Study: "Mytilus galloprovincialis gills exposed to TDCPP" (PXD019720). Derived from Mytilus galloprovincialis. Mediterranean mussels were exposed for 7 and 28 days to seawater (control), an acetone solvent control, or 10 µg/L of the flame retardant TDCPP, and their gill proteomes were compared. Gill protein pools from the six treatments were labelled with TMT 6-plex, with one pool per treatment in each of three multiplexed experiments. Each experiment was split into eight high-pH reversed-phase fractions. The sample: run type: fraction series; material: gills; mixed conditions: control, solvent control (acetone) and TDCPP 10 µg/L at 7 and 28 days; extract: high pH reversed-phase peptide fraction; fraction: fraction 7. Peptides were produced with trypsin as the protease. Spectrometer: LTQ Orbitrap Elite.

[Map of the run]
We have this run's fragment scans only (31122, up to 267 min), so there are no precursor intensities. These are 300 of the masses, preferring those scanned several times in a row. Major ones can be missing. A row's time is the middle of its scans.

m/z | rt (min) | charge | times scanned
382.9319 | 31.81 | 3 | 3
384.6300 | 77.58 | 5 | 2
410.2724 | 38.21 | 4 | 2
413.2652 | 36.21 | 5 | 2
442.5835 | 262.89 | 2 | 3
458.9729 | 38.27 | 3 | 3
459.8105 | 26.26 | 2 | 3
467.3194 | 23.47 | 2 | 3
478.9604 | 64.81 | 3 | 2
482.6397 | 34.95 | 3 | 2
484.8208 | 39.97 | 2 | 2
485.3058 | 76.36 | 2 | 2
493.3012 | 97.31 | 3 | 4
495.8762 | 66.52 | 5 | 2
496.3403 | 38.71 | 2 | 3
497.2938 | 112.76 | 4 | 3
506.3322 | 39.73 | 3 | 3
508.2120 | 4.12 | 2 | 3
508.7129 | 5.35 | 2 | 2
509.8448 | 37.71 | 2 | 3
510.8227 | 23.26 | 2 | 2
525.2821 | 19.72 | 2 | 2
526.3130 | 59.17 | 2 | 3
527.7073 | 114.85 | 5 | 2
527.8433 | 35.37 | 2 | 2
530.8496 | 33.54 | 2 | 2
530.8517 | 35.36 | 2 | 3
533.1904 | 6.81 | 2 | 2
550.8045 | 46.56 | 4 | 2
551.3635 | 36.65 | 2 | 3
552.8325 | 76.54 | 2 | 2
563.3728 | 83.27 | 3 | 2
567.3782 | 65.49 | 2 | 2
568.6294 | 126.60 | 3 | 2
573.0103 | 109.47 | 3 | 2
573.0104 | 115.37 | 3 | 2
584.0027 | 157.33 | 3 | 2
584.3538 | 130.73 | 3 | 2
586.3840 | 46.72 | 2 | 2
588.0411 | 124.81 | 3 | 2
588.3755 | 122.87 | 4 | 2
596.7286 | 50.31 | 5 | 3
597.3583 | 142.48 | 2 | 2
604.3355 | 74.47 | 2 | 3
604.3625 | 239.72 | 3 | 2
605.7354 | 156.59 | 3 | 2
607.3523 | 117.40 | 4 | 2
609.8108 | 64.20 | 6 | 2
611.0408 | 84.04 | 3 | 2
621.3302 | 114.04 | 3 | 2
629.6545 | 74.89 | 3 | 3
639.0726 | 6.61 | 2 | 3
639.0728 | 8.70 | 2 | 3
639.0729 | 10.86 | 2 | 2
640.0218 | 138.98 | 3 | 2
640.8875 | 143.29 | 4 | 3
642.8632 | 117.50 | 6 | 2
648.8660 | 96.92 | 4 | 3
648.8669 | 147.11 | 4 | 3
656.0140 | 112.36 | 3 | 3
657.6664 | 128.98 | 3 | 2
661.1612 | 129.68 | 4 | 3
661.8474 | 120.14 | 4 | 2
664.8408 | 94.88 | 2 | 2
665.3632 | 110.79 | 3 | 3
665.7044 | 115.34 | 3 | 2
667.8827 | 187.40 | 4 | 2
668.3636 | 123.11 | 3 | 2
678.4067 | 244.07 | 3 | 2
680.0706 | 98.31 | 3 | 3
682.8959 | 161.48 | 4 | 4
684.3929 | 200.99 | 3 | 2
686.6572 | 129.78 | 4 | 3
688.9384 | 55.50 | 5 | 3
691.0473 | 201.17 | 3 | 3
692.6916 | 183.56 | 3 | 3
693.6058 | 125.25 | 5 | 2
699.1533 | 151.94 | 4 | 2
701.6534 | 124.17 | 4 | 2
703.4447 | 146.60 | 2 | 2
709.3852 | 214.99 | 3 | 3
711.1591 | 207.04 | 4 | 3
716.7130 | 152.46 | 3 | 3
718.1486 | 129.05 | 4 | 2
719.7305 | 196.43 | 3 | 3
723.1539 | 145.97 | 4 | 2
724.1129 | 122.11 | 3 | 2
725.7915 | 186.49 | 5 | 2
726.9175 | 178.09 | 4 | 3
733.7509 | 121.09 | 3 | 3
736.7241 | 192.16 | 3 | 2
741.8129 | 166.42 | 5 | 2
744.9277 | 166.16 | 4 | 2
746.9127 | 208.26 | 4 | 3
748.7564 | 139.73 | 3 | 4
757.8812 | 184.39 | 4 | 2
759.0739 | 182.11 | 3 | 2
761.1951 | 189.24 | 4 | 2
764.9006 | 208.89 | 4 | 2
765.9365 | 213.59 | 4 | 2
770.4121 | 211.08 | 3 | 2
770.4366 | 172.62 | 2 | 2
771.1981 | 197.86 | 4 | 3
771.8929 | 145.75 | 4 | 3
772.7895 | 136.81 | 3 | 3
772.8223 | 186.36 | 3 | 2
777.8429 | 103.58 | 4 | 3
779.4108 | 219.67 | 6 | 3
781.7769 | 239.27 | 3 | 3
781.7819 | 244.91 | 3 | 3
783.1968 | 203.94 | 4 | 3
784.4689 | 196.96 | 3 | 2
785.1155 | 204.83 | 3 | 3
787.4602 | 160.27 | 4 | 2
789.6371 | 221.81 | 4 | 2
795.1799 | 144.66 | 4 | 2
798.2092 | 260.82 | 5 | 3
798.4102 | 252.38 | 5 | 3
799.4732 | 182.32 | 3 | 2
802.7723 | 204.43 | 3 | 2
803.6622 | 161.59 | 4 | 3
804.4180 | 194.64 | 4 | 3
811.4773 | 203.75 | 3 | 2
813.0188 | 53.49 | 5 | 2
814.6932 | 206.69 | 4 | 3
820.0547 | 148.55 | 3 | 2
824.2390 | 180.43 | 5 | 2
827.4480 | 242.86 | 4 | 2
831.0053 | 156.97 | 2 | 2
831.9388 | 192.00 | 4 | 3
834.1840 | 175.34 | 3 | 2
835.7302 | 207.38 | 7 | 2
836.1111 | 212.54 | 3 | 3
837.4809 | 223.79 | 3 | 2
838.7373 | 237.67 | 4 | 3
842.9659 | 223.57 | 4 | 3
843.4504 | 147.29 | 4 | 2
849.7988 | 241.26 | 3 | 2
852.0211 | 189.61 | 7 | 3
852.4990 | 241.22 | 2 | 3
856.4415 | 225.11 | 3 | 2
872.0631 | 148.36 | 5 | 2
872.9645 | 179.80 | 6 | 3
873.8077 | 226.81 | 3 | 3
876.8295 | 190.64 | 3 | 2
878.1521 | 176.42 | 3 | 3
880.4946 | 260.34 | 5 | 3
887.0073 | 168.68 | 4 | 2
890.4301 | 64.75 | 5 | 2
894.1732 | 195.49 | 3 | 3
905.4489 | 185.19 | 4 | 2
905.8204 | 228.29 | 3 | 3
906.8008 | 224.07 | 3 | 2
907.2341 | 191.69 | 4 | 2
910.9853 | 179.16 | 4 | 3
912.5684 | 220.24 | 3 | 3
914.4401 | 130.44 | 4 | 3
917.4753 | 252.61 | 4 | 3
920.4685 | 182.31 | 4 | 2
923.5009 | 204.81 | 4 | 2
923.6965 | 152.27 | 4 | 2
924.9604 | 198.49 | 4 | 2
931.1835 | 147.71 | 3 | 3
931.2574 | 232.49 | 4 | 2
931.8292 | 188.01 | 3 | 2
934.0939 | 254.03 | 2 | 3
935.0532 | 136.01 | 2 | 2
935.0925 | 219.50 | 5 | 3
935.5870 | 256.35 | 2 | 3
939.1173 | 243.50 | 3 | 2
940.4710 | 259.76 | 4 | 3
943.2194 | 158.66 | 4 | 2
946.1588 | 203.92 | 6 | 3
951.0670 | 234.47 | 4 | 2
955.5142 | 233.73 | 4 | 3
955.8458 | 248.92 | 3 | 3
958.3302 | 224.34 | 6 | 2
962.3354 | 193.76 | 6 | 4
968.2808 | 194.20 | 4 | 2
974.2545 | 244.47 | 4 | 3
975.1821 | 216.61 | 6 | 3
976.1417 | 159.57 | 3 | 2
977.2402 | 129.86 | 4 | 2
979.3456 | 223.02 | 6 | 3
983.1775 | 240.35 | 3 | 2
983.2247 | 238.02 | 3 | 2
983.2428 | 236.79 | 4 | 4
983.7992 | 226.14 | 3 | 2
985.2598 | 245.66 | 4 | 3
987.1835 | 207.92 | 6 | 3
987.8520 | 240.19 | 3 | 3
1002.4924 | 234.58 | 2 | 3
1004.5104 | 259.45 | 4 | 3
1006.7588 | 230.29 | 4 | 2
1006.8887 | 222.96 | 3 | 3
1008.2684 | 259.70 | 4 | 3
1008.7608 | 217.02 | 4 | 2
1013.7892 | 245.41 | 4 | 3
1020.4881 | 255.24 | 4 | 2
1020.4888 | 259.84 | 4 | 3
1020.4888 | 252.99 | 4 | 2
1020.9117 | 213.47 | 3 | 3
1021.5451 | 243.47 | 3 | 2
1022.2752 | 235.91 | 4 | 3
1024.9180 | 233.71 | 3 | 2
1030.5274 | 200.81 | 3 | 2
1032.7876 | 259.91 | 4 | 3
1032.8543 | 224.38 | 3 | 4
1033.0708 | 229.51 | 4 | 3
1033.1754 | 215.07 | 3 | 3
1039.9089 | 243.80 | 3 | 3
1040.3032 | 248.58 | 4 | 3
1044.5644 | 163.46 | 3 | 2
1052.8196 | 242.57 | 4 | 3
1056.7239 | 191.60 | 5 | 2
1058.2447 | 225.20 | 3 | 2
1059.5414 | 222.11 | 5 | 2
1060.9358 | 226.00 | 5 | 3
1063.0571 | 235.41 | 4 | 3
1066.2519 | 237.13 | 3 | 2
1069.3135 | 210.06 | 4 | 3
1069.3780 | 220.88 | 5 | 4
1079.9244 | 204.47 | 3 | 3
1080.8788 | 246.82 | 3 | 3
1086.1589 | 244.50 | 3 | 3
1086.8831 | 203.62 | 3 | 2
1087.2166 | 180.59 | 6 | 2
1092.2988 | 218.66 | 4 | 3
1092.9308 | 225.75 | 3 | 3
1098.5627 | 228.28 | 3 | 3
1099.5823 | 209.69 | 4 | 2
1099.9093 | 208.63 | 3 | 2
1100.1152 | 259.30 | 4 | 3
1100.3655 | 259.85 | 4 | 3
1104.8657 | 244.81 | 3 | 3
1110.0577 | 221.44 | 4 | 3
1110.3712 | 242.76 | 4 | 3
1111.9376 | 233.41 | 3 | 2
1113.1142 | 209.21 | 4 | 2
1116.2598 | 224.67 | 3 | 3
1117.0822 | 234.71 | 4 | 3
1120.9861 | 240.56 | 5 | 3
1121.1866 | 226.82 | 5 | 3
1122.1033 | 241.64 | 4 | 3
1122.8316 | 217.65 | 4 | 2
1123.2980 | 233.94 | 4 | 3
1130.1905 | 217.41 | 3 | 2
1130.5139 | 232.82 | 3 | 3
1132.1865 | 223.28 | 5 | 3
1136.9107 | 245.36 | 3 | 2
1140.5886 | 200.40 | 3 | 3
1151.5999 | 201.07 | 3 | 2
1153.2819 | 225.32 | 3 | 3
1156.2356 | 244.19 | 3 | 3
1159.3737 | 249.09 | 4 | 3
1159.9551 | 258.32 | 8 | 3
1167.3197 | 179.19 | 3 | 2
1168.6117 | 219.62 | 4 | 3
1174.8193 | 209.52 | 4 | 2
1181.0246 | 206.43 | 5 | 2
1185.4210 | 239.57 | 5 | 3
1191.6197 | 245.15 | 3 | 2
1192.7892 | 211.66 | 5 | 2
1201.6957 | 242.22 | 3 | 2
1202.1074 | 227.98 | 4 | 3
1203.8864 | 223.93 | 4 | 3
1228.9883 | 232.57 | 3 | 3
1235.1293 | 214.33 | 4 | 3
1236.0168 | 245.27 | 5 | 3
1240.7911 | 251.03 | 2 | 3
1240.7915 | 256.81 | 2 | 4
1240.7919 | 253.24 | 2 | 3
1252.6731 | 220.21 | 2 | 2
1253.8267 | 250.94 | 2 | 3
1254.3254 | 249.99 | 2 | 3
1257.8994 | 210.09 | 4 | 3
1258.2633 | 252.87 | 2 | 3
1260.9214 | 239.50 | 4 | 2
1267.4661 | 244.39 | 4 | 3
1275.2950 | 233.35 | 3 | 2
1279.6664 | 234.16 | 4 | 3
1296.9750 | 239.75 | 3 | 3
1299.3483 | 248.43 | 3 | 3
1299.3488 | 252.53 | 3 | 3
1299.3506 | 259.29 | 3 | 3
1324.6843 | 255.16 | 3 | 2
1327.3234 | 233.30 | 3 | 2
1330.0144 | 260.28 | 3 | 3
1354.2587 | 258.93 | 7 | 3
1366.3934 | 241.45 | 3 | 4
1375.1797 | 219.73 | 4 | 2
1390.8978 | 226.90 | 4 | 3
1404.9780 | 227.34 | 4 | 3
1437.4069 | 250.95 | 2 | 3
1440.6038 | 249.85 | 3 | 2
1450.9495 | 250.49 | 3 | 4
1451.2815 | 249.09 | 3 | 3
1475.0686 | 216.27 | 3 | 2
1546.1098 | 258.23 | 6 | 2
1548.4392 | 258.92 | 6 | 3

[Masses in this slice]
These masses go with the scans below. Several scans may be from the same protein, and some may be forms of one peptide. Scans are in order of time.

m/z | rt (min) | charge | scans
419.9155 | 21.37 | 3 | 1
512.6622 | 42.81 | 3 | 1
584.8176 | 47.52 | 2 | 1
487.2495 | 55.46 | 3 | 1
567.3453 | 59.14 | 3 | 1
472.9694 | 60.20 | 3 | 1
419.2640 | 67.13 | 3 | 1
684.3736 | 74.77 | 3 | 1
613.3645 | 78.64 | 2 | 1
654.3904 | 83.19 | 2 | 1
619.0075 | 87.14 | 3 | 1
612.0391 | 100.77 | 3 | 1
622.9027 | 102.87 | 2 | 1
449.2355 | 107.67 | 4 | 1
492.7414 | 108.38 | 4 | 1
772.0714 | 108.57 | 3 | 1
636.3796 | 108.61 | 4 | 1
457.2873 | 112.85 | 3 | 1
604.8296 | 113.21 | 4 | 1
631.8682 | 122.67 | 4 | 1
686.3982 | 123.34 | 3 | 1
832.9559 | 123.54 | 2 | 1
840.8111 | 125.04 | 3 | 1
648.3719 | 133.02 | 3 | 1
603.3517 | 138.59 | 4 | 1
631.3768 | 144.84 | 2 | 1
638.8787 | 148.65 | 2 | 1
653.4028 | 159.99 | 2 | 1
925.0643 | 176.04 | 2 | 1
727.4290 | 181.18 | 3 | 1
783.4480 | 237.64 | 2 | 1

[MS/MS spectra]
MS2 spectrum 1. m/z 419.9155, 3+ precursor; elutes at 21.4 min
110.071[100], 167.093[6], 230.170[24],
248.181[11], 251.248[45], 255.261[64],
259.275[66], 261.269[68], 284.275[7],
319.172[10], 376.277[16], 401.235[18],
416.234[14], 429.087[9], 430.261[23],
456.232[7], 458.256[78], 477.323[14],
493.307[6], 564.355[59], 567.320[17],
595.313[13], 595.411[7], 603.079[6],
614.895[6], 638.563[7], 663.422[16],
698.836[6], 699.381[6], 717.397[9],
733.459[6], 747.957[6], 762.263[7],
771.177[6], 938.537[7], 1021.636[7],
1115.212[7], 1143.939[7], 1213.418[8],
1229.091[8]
Identified fragments: 376.277: y1 +K(+229.16); 477.323: y2 +T; 564.355: y3 +S; 663.422: y4 +V; 401.235: b2 +(+229.16)-GN; 458.256: b3 +G; 595.313: b4 +H; 430.261: a3; 567.320: a4; 110.071: immonium H; 230.170: cleaved tag
Possible peptides: {"(+229.16)-GNGHVSTK(+229.16)": "confident, 99%"}

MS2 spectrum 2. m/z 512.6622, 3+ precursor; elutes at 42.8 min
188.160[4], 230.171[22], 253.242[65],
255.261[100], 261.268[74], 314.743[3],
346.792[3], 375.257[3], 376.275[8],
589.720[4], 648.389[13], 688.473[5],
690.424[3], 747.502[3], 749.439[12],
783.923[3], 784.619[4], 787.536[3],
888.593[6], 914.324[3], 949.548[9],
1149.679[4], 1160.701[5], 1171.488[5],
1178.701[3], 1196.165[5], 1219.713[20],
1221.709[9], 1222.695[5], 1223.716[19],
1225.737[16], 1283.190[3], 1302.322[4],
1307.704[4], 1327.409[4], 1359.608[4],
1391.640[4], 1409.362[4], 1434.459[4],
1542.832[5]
Identified fragments: 376.275: y1 +K(+229.16); 648.389: y4 +QGS; 749.439: y5 +T; 688.473: b2 +(+229.16)-TK(+229.16); 787.536: b3 +V; 888.593: b4 +T; 1160.701: b7 +QGS; 230.171: cleaved tag
Possible peptides: {"(+229.16)-TK(+229.16)VTQGSK(+229.16)": "possible, 55%", "(+229.16)-K(+229.16)TVNGTTK(+229.16)": "unlikely, 10%", "another sequence or form": "unlikely, 35%"}
The evidence is split between these peptides.

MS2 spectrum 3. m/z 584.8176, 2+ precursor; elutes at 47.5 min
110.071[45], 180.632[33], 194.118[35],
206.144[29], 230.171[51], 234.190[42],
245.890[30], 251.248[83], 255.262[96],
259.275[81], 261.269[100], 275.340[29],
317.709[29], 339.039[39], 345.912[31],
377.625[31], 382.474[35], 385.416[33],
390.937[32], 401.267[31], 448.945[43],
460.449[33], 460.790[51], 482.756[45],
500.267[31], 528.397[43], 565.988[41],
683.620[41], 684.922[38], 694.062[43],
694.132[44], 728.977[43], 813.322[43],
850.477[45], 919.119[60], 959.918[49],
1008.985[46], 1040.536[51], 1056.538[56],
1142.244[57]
Identified fragments: none made
Possible peptides: unassigned

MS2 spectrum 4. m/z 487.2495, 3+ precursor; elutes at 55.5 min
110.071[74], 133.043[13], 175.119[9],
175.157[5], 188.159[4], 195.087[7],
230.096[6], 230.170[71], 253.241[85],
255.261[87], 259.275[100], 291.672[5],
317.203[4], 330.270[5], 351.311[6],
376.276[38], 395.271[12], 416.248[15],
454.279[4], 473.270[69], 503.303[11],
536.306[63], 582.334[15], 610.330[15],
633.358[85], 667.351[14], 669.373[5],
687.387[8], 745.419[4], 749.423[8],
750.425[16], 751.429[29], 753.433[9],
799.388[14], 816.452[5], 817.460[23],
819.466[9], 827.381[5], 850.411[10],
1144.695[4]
Identified fragments: 376.276: y1 +K(+229.16); 536.306: y2 +C(+57.02); 633.358: y3 +P; 850.411: y5 +GC(+57.02); 416.248: b1 +(+229.16)-W; 473.270: b2 +G; 610.330: b3 +H; 667.351: b4 +G; 827.381: b5 +C(+57.02); 582.334: a3; 799.388: a5; 195.087: internal GH; 110.071: immonium H; 133.043: immonium C(cam); 230.170: cleaved tag
Possible peptides: {"(+229.16)-WGHGC(+57.02)PC(+57.02)K(+229.16)": "confident, 99%"}

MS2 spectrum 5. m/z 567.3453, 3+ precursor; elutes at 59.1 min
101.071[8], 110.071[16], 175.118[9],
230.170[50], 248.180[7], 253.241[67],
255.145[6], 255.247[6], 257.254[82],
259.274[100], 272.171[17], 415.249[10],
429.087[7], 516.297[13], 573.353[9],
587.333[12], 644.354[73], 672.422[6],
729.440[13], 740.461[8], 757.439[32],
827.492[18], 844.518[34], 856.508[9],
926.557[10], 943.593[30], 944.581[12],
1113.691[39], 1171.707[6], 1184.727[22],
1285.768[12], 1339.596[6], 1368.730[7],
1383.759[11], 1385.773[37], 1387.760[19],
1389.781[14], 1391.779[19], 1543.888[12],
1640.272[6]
Identified fragments: 175.118: y1 +R; 272.171: y2 +P; 844.518: y5 +SQK(+229.16); 943.593: y6 +V; 1113.691: y8 +GI; 1184.727: y9 +A; 1285.768: y10 +T; 415.249: b2 +(+229.16)-GQ; 516.297: b3 +T; 587.333: b4 +A; 644.354: b5 +G; 757.439: b6 +I; 856.508: b7 +V; 255.145: y2-NH3; 740.461: y4-NH3; 827.492: y5-NH3; 926.557: y6-NH3; 729.440: a6; 573.353: internal SQK(+229.16); 672.422: internal VSQK(+229.16); 101.071: immonium Q; 230.170: cleaved tag
Possible peptides: {"(+229.16)-GQTAGIVSQK(+229.16)PR": "confident, 99%"}

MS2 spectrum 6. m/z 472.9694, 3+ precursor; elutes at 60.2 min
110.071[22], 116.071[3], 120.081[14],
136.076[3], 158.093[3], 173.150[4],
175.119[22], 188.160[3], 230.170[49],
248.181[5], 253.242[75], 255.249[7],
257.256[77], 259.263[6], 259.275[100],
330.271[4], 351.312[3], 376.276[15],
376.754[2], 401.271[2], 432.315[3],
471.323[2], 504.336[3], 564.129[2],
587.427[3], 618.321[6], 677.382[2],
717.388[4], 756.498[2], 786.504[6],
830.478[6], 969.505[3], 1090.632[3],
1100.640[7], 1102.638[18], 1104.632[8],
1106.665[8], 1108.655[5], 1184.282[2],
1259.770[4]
Identified fragments: 175.119: y1 +R; 618.321: y5; 717.388: y6 +V; 830.478: y7 +L; 587.427: b1 +(+229.16)-K(+229.16); 158.093: y1-NH3; 230.170: cleaved tag
Possible peptides: {"(+229.16)-K(+229.16)LVNTVER": "probable, 85%", "another sequence or form": "unlikely, 15%"}

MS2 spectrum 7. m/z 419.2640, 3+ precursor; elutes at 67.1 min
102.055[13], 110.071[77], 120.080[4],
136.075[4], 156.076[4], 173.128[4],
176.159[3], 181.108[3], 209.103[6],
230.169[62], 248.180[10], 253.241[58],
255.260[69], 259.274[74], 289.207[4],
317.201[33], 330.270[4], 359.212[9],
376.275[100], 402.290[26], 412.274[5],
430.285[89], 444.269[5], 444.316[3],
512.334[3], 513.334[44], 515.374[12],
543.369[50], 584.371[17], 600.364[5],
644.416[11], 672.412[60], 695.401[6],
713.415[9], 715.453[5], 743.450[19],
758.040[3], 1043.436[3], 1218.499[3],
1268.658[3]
Identified fragments: 376.275: y1 +K(+229.16); 513.334: y2 +H; 584.371: y3 +A; 713.415: y4 +E; 317.201: b1 +(+229.16)-S; 430.285: b2 +L; 543.369: b3 +I; 672.412: b4 +E; 743.450: b5 +A; 695.401: y4-H2O; 412.274: b2-H2O; 289.207: a1; 402.290: a2; 515.374: a3; 644.416: a4; 715.453: a5; 181.108: internal AH-CO; 209.103: internal AH; 102.055: immonium E; 110.071: immonium H; 230.169: cleaved tag
Possible peptides: {"(+229.16)-SLIEAHK(+229.16)": "probable, 90%", "(+229.16)-SLLEAHK(+229.16)": "unlikely, 5%"}
Leucine and isoleucine cannot be told apart here.

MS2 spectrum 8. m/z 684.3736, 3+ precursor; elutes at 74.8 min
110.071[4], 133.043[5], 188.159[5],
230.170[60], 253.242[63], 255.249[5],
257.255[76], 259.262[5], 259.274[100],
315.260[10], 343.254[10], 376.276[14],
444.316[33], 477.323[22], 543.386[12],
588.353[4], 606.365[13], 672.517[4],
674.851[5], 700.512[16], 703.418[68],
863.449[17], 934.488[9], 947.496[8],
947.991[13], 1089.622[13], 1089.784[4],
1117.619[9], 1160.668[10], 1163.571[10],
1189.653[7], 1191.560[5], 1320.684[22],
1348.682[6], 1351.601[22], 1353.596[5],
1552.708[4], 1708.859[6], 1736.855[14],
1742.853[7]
Identified fragments: 376.276: y1 +K(+229.16); 477.323: y2 +T; 606.365: y3 +E; 703.418: y4 +P; 863.449: y5 +C(+57.02); 934.488: y6 +A; 1351.601: y9 +PC(+57.02)C(+57.02); 1708.859: y10 +K(+229.16); 343.254: b1 +(+229.16)-L; 700.512: b2 +K(+229.16); 1117.619: b5 +PC(+57.02)C(+57.02); 1348.682: b7 +AC(+57.02); 674.851: b7++; 588.353: y3-H2O; 315.260: a1; 672.517: a2; 133.043: immonium C(cam); 230.170: cleaved tag
Possible peptides: {"(+229.16)-LK(+229.16)PC(+57.02)C(+57.02)AC(+57.02)PETK(+229.16)": "confident, 99%"}

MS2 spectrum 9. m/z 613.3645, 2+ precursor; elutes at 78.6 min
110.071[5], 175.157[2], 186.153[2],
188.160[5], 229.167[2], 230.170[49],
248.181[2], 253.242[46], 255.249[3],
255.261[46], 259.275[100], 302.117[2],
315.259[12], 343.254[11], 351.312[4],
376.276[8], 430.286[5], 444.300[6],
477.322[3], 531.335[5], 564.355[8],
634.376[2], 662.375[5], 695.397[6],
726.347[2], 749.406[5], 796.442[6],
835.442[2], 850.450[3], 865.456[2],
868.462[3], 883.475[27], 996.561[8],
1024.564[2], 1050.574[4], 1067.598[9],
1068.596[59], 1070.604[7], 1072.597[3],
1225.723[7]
Identified fragments: 376.276: y1 +K(+229.16); 477.322: y2 +T; 564.355: y3 +S; 695.397: y4 +M; 796.442: y5 +T; 883.475: y6 +S; 343.254: b1 +(+229.16)-I; 430.286: b2 +S; 531.335: b3 +T; 662.375: b4 +M; 749.406: b5 +S; 850.450: b6 +T; 865.456: y6-H2O; 315.259: a1; 634.376: a4; 1225.723: p; 230.170: cleaved tag
Possible peptides: {"(+229.16)-ISTMSTK(+229.16)": "confident, 99%"}

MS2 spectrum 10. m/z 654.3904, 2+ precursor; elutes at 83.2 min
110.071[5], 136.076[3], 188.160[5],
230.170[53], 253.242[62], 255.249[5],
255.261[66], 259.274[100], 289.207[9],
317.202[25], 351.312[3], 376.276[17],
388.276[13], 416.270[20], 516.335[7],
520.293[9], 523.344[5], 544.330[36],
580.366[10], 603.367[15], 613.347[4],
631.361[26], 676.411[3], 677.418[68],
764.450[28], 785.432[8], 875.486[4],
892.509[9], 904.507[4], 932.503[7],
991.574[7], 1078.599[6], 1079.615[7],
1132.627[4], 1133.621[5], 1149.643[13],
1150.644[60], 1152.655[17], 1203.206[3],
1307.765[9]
Identified fragments: 376.276: y1 +K(+229.16); 523.344: y2 +F; 580.366: y3 +G; 677.418: y4 +P; 764.450: y5 +S; 892.509: y6 +Q; 991.574: y7 +V; 317.202: b1 +(+229.16)-S; 416.270: b2 +V; 544.330: b3 +Q; 631.361: b4 +S; 785.432: b6 +PG; 932.503: b7 +F; 875.486: y6-NH3; 613.347: b4-H2O; 289.207: a1; 388.276: a2; 516.335: a3; 603.367: a4; 904.507: a7; 1307.765: p; 230.170: cleaved tag
Possible peptides: {"(+229.16)-SVQSPGFK(+229.16)": "confident, 99%"}

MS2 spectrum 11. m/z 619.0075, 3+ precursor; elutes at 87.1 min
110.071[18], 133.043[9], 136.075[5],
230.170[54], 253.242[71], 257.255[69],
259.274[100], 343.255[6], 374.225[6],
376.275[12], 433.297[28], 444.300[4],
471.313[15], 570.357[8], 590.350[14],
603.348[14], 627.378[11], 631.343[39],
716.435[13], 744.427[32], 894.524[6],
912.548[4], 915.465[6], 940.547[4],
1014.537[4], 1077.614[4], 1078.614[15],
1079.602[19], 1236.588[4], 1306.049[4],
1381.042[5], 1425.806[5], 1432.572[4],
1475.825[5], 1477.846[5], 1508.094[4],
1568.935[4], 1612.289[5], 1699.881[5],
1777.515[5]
Identified fragments: 376.275: y1 +K(+229.16); 433.297: y2 +G; 570.357: y3 +H; 627.378: y4 +G; 915.465: y6 +C(+57.02)Q; 1014.537: y7 +V; 343.255: b1 +(+229.16)-I; 471.313: b2 +Q; 631.343: b3 +C(+57.02); 744.427: b4 +L; 940.547: b6 +PV; 603.348: a3; 716.435: a4; 912.548: a6; 110.071: immonium H; 133.043: immonium C(cam); 230.170: cleaved tag
Possible peptides: {"(+229.16)-IQC(+57.02)LPVC(+57.02)QGHGK(+229.16)": "possible, 50%", "(+229.16)-LQC(+57.02)IPVC(+57.02)QGHGK(+229.16)": "possible, 50%"}
Leucine and isoleucine cannot be told apart here.

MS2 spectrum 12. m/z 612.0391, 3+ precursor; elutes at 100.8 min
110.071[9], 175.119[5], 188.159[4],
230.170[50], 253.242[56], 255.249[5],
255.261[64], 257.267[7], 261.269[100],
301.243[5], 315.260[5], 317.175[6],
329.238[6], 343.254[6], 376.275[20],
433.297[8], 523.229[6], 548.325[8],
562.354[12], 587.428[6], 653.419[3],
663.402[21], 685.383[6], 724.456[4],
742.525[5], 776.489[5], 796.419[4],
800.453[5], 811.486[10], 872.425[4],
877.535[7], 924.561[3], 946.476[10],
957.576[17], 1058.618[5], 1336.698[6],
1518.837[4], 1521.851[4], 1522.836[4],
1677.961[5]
Identified fragments: 376.275: y1 +K(+229.16); 562.354: y2 +W; 663.402: y3 +T; 776.489: y4 +I; 877.535: y5 +T; 587.428: b1 +(+229.16)-K(+229.16); 957.576: b5; 1058.618: b6 +T; 230.170: cleaved tag
Possible peptides: {"(+229.16)-K(+229.16)TGPDTITWK(+229.16)": "confident, 99%"}

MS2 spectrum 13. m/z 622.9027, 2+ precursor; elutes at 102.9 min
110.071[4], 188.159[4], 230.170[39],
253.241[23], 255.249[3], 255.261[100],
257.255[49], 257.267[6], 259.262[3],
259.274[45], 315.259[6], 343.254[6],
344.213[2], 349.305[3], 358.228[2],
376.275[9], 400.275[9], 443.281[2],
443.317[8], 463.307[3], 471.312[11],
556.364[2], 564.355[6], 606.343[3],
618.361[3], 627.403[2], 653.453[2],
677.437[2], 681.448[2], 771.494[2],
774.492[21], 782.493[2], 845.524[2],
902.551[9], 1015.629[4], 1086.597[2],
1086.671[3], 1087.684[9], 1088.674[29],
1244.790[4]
Identified fragments: 376.275: y1 +K(+229.16); 463.307: y2 +S; 564.355: y3 +T; 677.437: y4 +I; 774.492: y5 +P; 845.524: y6 +A; 902.551: y7 +G; 343.254: b1 +(+229.16)-L; 400.275: b2 +G; 471.312: b3 +A; 681.448: b5 +PI; 782.493: b6 +T; 315.259: a1; 443.317: a3; 653.453: a5; 1244.790: p; 230.170: cleaved tag
Possible peptides: {"(+229.16)-LGAPITSK(+229.16)": "confident, 99%"}

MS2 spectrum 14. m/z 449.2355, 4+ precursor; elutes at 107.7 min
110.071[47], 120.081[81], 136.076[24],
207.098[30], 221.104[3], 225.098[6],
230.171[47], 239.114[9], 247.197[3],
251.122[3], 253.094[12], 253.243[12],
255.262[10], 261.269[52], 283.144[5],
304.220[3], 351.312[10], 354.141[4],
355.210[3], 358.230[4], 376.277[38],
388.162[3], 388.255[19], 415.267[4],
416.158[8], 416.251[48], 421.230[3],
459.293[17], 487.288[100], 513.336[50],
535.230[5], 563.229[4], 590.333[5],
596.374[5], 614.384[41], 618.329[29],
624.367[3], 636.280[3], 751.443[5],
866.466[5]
Identified fragments: 376.277: y1 +K(+229.16); 513.336: y2 +H; 614.384: y3 +T; 751.443: y4 +H; 866.466: y5 +D; 416.251: b1 +(+229.16)-W; 487.288: b2 +A; 618.329: b3 +M; 596.374: y3-H2O; 388.255: a1; 459.293: a2; 590.333: a3; 221.104: internal HT-H2O; 225.098: internal DH-CO; 239.114: internal HT; 253.094: internal DH; 354.141: internal DHT; 416.158: internal YDH; 563.229: internal FYDH; 110.071: immonium H; 120.081: immonium F; 136.076: immonium Y; 230.171: cleaved tag
Possible peptides: {"(+229.16)-WAMFYDHTHK(+229.16)": "confident, 99%"}

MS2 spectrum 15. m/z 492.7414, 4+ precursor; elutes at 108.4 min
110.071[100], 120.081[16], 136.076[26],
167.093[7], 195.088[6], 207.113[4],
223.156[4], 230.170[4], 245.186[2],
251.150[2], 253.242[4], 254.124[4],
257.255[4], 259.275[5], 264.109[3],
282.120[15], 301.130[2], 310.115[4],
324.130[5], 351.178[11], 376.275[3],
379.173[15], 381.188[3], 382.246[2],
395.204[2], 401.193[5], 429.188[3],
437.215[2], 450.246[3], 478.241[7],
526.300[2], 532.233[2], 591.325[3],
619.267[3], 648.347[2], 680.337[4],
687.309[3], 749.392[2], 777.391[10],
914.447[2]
Identified fragments: none made
Possible peptides: unknown

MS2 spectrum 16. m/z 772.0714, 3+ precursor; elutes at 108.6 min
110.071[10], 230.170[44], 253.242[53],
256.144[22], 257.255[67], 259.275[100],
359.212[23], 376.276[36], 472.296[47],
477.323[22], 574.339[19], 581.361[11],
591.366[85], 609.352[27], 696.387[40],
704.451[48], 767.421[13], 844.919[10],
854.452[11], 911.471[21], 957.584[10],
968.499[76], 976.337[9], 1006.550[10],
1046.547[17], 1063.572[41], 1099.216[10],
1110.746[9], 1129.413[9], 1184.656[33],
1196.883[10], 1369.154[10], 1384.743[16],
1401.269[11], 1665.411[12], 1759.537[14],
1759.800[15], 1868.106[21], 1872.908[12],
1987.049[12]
Identified fragments: 376.276: y1 +K(+229.16); 477.323: y2 +T; 591.366: y3 +N; 704.451: y4 +I; 1006.550: y7 +GNM; 1063.572: y8 +G; 359.212: b1 +(+229.16)-E; 472.296: b2 +I; 609.352: b3 +H; 696.387: b4 +S; 767.421: b5 +A; 854.452: b6 +S; 911.471: b7 +G; 968.499: b8 +G; 574.339: y3-NH3; 1046.547: y8-NH3; 844.919: y15-NH3++; 581.361: a3; 110.071: immonium H; 230.170: cleaved tag
Possible peptides: {"(+229.16)-EIHSASGGPWGGNMINTK(+229.16)": "confident, 99%"}

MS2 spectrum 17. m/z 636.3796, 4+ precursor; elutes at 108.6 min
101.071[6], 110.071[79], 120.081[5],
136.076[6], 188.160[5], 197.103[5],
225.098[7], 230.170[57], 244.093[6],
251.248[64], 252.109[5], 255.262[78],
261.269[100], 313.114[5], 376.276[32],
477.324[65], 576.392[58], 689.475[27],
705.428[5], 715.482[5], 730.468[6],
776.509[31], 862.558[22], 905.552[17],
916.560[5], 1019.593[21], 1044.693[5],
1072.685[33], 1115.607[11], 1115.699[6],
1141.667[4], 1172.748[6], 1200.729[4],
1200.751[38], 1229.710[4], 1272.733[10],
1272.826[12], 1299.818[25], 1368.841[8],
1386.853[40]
Identified fragments: 376.276: y1 +K(+229.16); 477.324: y2 +T; 576.392: y3 +V; 689.475: y4 +L; 776.509: y5 +S; 905.552: y6 +E; 1019.593: y7 +N; 715.482: b3 +(+229.16)-AGK(+229.16); 862.558: b4 +F; 1072.685: b6 +PI; 1200.751: b7 +Q; 1299.818: b8 +V; 1386.853: b9 +S; 1368.841: b9-H2O; 1044.693: a6; 197.103: internal SH-CO; 225.098: internal SH; 244.093: internal NE; 252.109: internal HN; 101.071: immonium Q; 110.071: immonium H; 120.081: immonium F; 230.170: cleaved tag
Possible peptides: {"(+229.16)-AGK(+229.16)FPIQVSHNESLVTK(+229.16)": "confident, 99%"}

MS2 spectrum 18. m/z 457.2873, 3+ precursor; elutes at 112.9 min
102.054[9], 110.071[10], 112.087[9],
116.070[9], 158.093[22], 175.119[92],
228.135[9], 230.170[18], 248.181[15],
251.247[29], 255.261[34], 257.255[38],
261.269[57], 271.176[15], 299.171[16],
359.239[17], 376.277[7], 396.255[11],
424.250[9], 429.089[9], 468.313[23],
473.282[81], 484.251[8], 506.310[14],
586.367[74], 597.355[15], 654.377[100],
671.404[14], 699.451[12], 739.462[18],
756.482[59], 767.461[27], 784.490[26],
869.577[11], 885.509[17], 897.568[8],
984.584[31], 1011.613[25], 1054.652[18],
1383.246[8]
Identified fragments: 175.119: y1 +R; 359.239: y3 +AL; 473.282: y4 +N; 586.367: y5 +L; 699.451: y6 +L; 885.509: y8 +EG; 984.584: y9 +V; 671.404: b4; 784.490: b5 +L; 897.568: b6 +L; 1011.613: b7 +N; 506.310: b7++; 158.093: y1-NH3; 271.176: y2-NH3; 468.313: b2-NH3; 597.355: b3-NH3; 654.377: b4-NH3; 767.461: b5-NH3; 869.577: a6; 228.135: internal LN; 299.171: internal LNA; 102.054: immonium E; 112.087: immonium R-NH3; 230.170: cleaved tag
Possible peptides: {"(+229.16)-RVEGLLNALR": "confident, 99%"}

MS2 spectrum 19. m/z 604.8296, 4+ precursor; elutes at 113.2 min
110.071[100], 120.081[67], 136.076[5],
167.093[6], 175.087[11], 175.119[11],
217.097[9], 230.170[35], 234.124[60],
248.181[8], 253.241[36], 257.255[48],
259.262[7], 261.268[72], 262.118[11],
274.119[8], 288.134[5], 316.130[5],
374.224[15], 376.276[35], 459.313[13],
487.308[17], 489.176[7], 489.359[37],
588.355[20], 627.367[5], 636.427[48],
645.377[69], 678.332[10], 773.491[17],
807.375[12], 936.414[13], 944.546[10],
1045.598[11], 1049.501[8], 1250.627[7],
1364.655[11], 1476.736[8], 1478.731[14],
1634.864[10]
Identified fragments: 175.119: y1 +R; 678.332: y5; 807.375: y6 +E; 936.414: y7 +E; 1049.501: y8 +L; 1634.864: y11 +LDK(+229.16); 374.224: b2 +(+229.16)-GS; 487.308: b3 +I; 588.355: b4 +T; 645.377: b5 +G; 627.367: b5-H2O; 459.313: a3; 234.124: internal NF-CO; 262.118: internal NF; 110.071: immonium H; 120.081: immonium F; 230.170: cleaved tag
Possible peptides: {"(+229.16)-GSITGHLDK(+229.16)LEENFNQR": "confident, 99%"}

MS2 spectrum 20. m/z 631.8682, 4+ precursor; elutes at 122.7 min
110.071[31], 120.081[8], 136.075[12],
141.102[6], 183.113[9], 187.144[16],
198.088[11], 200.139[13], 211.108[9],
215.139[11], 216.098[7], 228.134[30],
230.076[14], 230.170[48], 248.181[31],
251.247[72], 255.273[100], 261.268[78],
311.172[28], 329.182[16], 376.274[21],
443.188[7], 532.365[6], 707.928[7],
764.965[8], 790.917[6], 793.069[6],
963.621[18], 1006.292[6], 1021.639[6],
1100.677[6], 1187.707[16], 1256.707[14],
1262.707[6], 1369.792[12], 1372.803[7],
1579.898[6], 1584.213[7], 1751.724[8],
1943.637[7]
Identified fragments: none made
Possible peptides: no peptide assigned

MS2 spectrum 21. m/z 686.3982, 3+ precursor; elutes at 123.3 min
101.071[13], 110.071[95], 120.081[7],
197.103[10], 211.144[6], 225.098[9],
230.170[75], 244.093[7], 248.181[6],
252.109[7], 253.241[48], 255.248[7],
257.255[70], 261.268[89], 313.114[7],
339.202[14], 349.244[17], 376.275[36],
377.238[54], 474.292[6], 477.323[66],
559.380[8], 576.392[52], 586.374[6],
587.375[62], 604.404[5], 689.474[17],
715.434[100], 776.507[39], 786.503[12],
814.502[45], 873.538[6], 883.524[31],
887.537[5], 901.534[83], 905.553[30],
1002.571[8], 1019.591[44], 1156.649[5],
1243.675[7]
Against scan 17, the neutral mass is about 485.32 Da lighter. The peaks in common include that scan's y1, y2, y3, y4, y5, y6 and y7. Moved by the same mass: scan 17's b4 to 377.238 (b1 here), b6 to 587.375 (b3 here), b7 to 715.434 (b4 here), b8 to 814.502 (b5 here), b9 to 901.534 (b6 here).
Identified fragments: 376.275: y1 +K(+229.16); 477.323: y2 +T; 576.392: y3 +V; 689.474: y4 +L; 776.507: y5 +S; 905.553: y6 +E; 1019.591: y7 +N; 1156.649: y8 +H; 1243.675: y9 +S; 377.238: b1 +(+229.16)-F; 474.292: b2 +P; 587.375: b3 +I; 715.434: b4 +Q; 814.502: b5 +V; 901.534: b6 +S; 887.537: y6-H2O; 1002.571: y7-NH3; 883.524: b6-H2O; 349.244: a1; 559.380: a3; 786.503: a5; 873.538: a6; 197.103: internal SH-CO; 211.144: internal PI; 225.098: internal SH; 244.093: internal NE; 252.109: internal HN; 339.202: internal PIQ; 101.071: immonium Q; 110.071: immonium H; 120.081: immonium F; 230.170: cleaved tag
Possible peptides: {"(+229.16)-FPIQVSHNESLVTK(+229.16)": "confident, 99%"}

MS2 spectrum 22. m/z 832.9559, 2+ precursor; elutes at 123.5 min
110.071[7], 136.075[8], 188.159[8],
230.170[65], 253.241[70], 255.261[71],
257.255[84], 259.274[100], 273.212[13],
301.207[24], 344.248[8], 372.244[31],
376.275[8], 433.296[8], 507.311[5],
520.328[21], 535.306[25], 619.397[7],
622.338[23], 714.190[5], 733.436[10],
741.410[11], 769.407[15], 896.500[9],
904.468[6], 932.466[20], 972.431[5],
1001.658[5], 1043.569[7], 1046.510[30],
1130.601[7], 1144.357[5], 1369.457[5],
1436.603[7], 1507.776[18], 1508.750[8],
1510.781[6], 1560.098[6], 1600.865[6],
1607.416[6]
Identified fragments: 376.275: y1 +K(+229.16); 433.296: y2 +G; 520.328: y3 +S; 619.397: y4 +V; 733.436: y5 +N; 896.500: y6 +Y; 1043.569: y7 +F; 1130.601: y8 +S; 301.207: b1 +(+229.16)-A; 372.244: b2 +A; 535.306: b3 +Y; 622.338: b4 +S; 769.407: b5 +F; 932.466: b6 +Y; 1046.510: b7 +N; 273.212: a1; 344.248: a2; 507.311: a3; 741.410: a5; 904.468: a6; 136.075: immonium Y; 230.170: cleaved tag
Possible peptides: {"(+229.16)-AAYSFYNVSGK(+229.16)": "confident, 99%"}

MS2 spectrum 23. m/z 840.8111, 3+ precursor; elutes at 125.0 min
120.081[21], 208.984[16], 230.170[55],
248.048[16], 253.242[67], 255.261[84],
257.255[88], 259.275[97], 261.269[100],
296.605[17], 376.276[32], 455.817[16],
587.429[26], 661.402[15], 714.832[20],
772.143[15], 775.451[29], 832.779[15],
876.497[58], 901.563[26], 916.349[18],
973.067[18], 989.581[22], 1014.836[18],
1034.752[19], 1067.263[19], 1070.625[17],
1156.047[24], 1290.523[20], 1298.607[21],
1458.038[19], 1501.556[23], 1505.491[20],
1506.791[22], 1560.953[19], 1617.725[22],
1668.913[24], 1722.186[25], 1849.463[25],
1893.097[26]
Identified fragments: 376.276: y1 +K(+229.16); 661.402: y4 +EGV; 775.451: y5 +N; 876.497: y6 +T; 989.581: y7 +L; 1506.791: y12; 587.429: b1 +(+229.16)-K(+229.16); 901.563: b3 +WQ; 230.170: cleaved tag
Possible peptides: {"(+229.16)-K(+229.16)WQIQAC(+57.02)SALTNEGVK(+229.16)": "probable, 95%"}

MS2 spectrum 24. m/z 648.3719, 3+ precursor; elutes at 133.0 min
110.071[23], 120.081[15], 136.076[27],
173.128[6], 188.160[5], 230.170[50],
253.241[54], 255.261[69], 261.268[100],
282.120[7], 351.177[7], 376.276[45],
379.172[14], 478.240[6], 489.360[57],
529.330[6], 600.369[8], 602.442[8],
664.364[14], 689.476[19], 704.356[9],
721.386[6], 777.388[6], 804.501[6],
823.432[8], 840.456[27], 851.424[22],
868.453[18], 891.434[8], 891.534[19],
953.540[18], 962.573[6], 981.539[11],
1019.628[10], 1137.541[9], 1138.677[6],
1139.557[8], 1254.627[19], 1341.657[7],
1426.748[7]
Identified fragments: 376.276: y1 +K(+229.16); 489.360: y2 +I; 602.442: y3 +I; 689.476: y4 +S; 804.501: y5 +D; 891.534: y6 +S; 962.573: y7 +A; 664.364: b3 +(+229.16)-RYD; 721.386: b4 +G; 868.453: b5 +F; 981.539: b6 +L; 1254.627: b9 +ASD; 1341.657: b10 +S; 529.330: y8-H2O++; 704.356: b4-NH3; 851.424: b5-NH3; 840.456: a5; 953.540: a6; 120.081: immonium F; 136.076: immonium Y; 230.170: cleaved tag
Possible peptides: {"(+229.16)-RYDGFLASDSIIK(+229.16)": "confident, 99%"}

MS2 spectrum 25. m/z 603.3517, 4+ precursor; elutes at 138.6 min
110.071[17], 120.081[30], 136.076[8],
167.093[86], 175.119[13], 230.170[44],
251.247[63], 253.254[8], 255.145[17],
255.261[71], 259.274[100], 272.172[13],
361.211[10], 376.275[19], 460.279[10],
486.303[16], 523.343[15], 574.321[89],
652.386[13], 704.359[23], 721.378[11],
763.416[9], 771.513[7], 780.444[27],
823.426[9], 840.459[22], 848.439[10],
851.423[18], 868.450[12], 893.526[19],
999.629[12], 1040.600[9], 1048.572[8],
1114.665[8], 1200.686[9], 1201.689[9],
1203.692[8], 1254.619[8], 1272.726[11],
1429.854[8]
Against scan 24, this peptide measures about 467.28 Da heavier. Shared peaks include that scan's b4, b5 and b9. Moved by the same mass: scan 24's y7 to 1429.854 (y11 here).
Identified fragments: 175.119: y1 +R; 272.172: y2 +P; 486.303: y4 +TI; 1429.854: y11; 721.378: b4; 868.450: b5 +F; 1254.619: b9; 255.145: y2-NH3; 704.359: b4-NH3; 851.423: b5-NH3; 840.459: a5; 120.081: immonium F; 136.076: immonium Y; 230.170: cleaved tag
Possible peptides: {"(+229.16)-RYDGFLASDSIIK(+229.16)TIPR": "probable, 90%"}

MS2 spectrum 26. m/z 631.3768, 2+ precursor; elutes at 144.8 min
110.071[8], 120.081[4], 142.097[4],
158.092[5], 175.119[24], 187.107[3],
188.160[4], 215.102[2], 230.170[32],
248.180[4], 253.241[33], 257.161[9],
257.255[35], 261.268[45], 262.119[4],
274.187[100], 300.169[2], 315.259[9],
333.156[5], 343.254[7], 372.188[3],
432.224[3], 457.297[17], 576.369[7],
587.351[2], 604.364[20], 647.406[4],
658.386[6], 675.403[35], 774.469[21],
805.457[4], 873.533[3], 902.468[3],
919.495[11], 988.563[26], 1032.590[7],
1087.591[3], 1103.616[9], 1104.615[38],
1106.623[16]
Identified fragments: 175.119: y1 +R; 658.386: y6; 805.457: y7 +F; 919.495: y8 +N; 343.254: b1 +(+229.16)-L; 457.297: b2 +N; 604.364: b3 +F; 774.469: b5 +GL; 158.092: y1-NH3; 902.468: y8-NH3; 315.259: a1; 576.369: a3; 432.224: internal NFGL; 120.081: immonium F; 230.170: cleaved tag
Possible peptides: {"(+229.16)-LNFGLALER": "confident, 98%"}

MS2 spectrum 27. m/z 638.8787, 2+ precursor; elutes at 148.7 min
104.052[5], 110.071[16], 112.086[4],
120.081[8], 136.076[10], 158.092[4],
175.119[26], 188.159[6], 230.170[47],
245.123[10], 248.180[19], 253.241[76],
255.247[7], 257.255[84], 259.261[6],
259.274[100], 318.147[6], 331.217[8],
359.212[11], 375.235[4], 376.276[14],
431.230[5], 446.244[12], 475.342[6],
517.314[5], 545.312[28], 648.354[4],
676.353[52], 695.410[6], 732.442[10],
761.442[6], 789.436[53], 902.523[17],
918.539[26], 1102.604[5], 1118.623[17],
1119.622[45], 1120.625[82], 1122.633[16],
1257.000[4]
Identified fragments: 175.119: y1 +R; 375.235: y3 +LS; 732.442: y6 +MIL; 918.539: y8 +SV; 359.212: b1 +(+229.16)-E; 446.244: b2 +S; 545.312: b3 +V; 676.353: b4 +M; 789.436: b5 +I; 902.523: b6 +L; 158.092: y1-NH3; 245.123: y2-NH3; 331.217: a1; 517.314: a3; 648.354: a4; 761.442: a5; 318.147: internal SVM; 431.230: internal SVMI; 104.052: immonium M; 112.086: immonium R-NH3; 230.170: cleaved tag
Possible peptides: {"(+229.16)-ESVMILLSR": "confident, 99%"}

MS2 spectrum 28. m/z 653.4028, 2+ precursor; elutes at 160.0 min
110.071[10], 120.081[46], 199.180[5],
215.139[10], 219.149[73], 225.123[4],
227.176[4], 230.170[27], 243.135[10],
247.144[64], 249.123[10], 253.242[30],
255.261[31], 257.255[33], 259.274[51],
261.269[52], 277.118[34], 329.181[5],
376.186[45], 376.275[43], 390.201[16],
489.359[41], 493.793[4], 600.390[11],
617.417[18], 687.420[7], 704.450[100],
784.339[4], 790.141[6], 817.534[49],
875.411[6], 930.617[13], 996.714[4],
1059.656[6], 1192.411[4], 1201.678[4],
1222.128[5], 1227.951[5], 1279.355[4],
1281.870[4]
Identified fragments: 376.275: y1 +K(+229.16); 489.359: y2 +L; 617.417: y3 +Q; 704.450: y4 +S; 817.534: y5 +L; 930.617: y6 +L; 1059.656: y7 +E; 247.144: b2 +VF; 376.186: b3 +E; 600.390: y3-NH3; 687.420: y4-NH3; 219.149: a2; 199.180: internal LL-CO; 215.139: internal EL-CO; 225.123: internal EL-H2O; 227.176: internal LL; 243.135: internal EL; 249.123: internal FE-CO; 277.118: internal FE; 329.181: internal LSQ; 390.201: internal FEL; 120.081: immonium F; 230.170: cleaved tag
Possible peptides: {"VFELLSQLK(+229.16)": "confident, 99%"}

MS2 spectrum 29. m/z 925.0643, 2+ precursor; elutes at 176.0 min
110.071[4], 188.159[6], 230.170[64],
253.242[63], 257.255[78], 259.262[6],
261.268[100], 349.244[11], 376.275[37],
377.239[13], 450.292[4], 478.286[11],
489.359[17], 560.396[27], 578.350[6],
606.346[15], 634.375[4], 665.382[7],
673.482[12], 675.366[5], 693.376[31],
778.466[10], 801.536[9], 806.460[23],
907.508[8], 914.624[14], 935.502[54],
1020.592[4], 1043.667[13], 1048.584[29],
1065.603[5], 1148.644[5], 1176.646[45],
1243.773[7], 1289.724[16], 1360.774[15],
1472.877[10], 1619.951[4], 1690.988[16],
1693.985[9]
Identified fragments: 376.275: y1 +K(+229.16); 489.359: y2 +L; 560.396: y3 +A; 673.482: y4 +I; 801.536: y5 +Q; 914.624: y6 +L; 1043.667: y7 +E; 1243.773: y9 +SI; 1472.877: y11 +TQ; 377.239: b1 +(+229.16)-F; 478.286: b2 +T; 606.346: b3 +Q; 693.376: b4 +S; 806.460: b5 +I; 935.502: b6 +E; 1048.584: b7 +L; 1176.646: b8 +Q; 1289.724: b9 +I; 1360.774: b10 +A; 675.366: b4-H2O; 349.244: a1; 450.292: a2; 578.350: a3; 665.382: a4; 778.466: a5; 907.508: a6; 1020.592: a7; 1148.644: a8; 230.170: cleaved tag
Possible peptides: {"(+229.16)-FTQSIELQIALK(+229.16)": "confident, 99%"}

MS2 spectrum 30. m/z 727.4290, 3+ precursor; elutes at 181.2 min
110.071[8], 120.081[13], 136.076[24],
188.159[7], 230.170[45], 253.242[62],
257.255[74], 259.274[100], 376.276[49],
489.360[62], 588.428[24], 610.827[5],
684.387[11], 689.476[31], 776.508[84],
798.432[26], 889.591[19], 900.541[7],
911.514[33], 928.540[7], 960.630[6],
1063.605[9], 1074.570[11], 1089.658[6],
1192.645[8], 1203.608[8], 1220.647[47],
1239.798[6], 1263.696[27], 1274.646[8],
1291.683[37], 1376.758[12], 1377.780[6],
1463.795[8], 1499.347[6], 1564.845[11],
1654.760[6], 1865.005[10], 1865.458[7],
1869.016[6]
Identified fragments: 376.276: y1 +K(+229.16); 489.360: y2 +L; 588.428: y3 +V; 689.476: y4 +T; 776.508: y5 +S; 889.591: y6 +I; 960.630: y7 +A; 928.540: b6; 1220.647: b8 +YE; 610.827: b8++; 1291.683: b9 +A; 684.387: b4-NH3; 798.432: b5-NH3; 911.514: b6-NH3; 1074.570: b7-NH3; 1274.646: b9-NH3; 900.541: a6; 1192.645: a8; 1263.696: a9; 136.076: immonium Y; 230.170: cleaved tag
Possible peptides: {"(+229.16)-ISRDNLYEAISTVLK(+229.16)": "confident, 99%"}

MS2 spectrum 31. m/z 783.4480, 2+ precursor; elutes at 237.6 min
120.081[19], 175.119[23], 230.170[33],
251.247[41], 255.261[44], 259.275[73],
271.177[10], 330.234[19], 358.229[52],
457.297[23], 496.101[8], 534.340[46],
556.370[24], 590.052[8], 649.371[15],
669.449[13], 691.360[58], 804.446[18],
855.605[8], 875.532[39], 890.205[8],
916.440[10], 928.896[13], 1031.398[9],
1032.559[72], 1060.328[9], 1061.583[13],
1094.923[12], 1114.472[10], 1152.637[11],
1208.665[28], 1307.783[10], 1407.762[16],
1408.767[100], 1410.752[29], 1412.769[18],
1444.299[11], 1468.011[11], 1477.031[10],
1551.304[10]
Identified fragments: 175.119: y1 +R; 534.340: y4 +FVL; 649.371: y5 +D; 875.532: y7 +IL; 1208.665: y10 +FAD; 358.229: b1 +(+229.16)-Q; 691.360: b4 +FAD; 804.446: b5 +I; 1032.559: b7 +LD; 271.177: y2-NH3; 330.234: a1; 120.081: immonium F; 230.170: cleaved tag
Possible peptides: {"(+229.16)-QFADILDFVLR": "confident, 99%"}

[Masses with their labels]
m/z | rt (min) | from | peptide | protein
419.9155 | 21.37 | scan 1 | (+229.16)-GNGHVSTK(+229.16) | Calmodulin (A0A8B6H905)
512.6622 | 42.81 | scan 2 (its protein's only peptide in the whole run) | (+229.16)-TK(+229.16)VTQGSK(+229.16) (uncertain) | POGZ/Z280C-D-like double Zinc finger domain-containing protein (A0A8B6DZ21), if the peptide is right (rests on one peptide)
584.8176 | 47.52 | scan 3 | unknown | -
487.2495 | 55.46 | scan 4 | (+229.16)-WGHGC(+57.02)PC(+57.02)K(+229.16) | a variant or close relative of alpha-L-fucosidase (A0A8B6GG04)
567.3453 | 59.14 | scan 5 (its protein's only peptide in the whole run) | (+229.16)-GQTAGIVSQK(+229.16)PR | Uncharacterized protein (A0A8B6HEA1) (rests on one peptide)
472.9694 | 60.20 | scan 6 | (+229.16)-K(+229.16)LVNTVER | Triokinase/FMN cyclase (A0A8B6CPN8)
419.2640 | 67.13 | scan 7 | (+229.16)-SLIEAHK(+229.16) | Cytochrome c oxidase copper chaperone (A0A8B6DD10)
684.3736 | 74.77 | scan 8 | (+229.16)-LK(+229.16)PC(+57.02)C(+57.02)AC(+57.02)PETK(+229.16) | Cytochrome c oxidase copper chaperone (A0A8B6DD10)
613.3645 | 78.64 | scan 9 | (+229.16)-ISTMSTK(+229.16) | PH domain-containing protein (A0A8B6BZI0)
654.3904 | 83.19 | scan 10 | (+229.16)-SVQSPGFK(+229.16) | ADP-ribosylation factor-like protein 3 (A0A8B6ELF4)
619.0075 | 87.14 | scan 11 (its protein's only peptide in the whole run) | (+229.16)-IQC(+57.02)LPVC(+57.02)QGHGK(+229.16) (I or L uncertain) | Uncharacterized protein (A0A8B6H6I7) (rests on one peptide)
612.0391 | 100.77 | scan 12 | (+229.16)-K(+229.16)TGPDTITWK(+229.16) | Epimerase family protein SDR39U1 (A0A8B6BJ87)
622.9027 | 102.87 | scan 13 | (+229.16)-LGAPITSK(+229.16) | alpha-L-fucosidase (A0A8B6GG04)
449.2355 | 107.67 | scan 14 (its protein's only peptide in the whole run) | (+229.16)-WAMFYDHTHK(+229.16) | Uncharacterized protein (A0A8B6ET74) (rests on one peptide)
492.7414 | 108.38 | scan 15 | unknown | -
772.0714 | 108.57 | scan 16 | (+229.16)-EIHSASGGPWGGNMINTK(+229.16) | PH domain-containing protein (A0A8B6BZI0)
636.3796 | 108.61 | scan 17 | (+229.16)-AGK(+229.16)FPIQVSHNESLVTK(+229.16) | Large ribosomal subunit protein uL1 (A0A8B6CGB4)
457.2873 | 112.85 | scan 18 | (+229.16)-RVEGLLNALR | CYRIA/CYRIB Rac1 binding domain-containing protein (A0A8B6FTK4)
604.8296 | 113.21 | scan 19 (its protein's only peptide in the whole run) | (+229.16)-GSITGHLDK(+229.16)LEENFNQR | TRIM56 (A0A8B6C408) (rests on one peptide)
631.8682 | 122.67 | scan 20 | unknown | -
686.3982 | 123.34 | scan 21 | (+229.16)-FPIQVSHNESLVTK(+229.16) | Large ribosomal subunit protein uL1 (A0A8B6CGB4)
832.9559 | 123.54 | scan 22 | (+229.16)-AAYSFYNVSGK(+229.16) | glycylpeptide N-tetradecanoyltransferase (A0A8B6H4W7)
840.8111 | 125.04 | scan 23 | (+229.16)-K(+229.16)WQIQAC(+57.02)SALTNEGVK(+229.16) | ADP-ribosylation factor-like protein 3 (A0A8B6ELF4)
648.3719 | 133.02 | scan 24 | (+229.16)-RYDGFLASDSIIK(+229.16) | Large ribosomal subunit protein uL1 (A0A8B6CGB4)
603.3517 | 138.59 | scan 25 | (+229.16)-RYDGFLASDSIIK(+229.16)TIPR | Large ribosomal subunit protein uL1 (A0A8B6CGB4)
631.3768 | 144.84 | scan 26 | (+229.16)-LNFGLALER | Triokinase/FMN cyclase (A0A8B6CPN8)
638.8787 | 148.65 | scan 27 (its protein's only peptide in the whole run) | (+229.16)-ESVMILLSR | Sepiapterin reductase (A0A8B6H4Y6) (rests on one peptide)
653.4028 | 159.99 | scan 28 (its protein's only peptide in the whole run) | VFELLSQLK(+229.16) | Acidic leucine-rich nuclear phosphoprotein 32 family member A/C/D (A0A8B6EAG8) (rests on one peptide)
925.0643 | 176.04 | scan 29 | (+229.16)-FTQSIELQIALK(+229.16) | Large ribosomal subunit protein uL1 (A0A8B6CGB4)
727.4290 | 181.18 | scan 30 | (+229.16)-ISRDNLYEAISTVLK(+229.16) | Large ribosomal subunit protein uL1 (A0A8B6CGB4)
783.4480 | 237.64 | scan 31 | (+229.16)-QFADILDFVLR | CYRIA/CYRIB Rac1 binding domain-containing protein (A0A8B6FTK4)

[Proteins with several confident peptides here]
- Scans 4 and 13: 2 peptides of alpha-L-fucosidase (MGAL_10B017145, A0A8B6GG04) or of its close relatives.
- Scans 6 and 26: 2 peptides of Triokinase/FMN cyclase (MGAL_10B079231, A0A8B6CPN8). These scans cover residues 7-14 and 120-128 of its 589 residues.
- Scans 7 and 8: 2 peptides of Cytochrome c oxidase copper chaperone (MGAL_10B085303, A0A8B6DD10). These scans cover residues 13-23 and 40-46 of its 56 residues.
- Scans 9 and 16: 2 peptides of PH domain-containing protein (MGAL_10B044939, A0A8B6BZI0). These scans cover residues 186-192 and 389-406 of its 710 residues.
- Scans 10 and 23: 2 peptides of ADP-ribosylation factor-like protein 3 (MGAL_10B044394, A0A8B6ELF4). These scans cover residues 55-62 and 152-167 of its 180 residues.
- Scans 17, 21, 24, 25, 29 and 30: 6 peptides of Large ribosomal subunit protein uL1 (MGAL_10B054213, A0A8B6CGB4). These scans cover residues 175-189, 198-209, 276-292 and 301-317 of its 387 residues.
- Scans 18 and 31: 2 peptides of CYRIA/CYRIB Rac1 binding domain-containing protein (MGAL_10B050588, A0A8B6FTK4). These scans cover residues 132-142 and 296-305 of its 327 residues.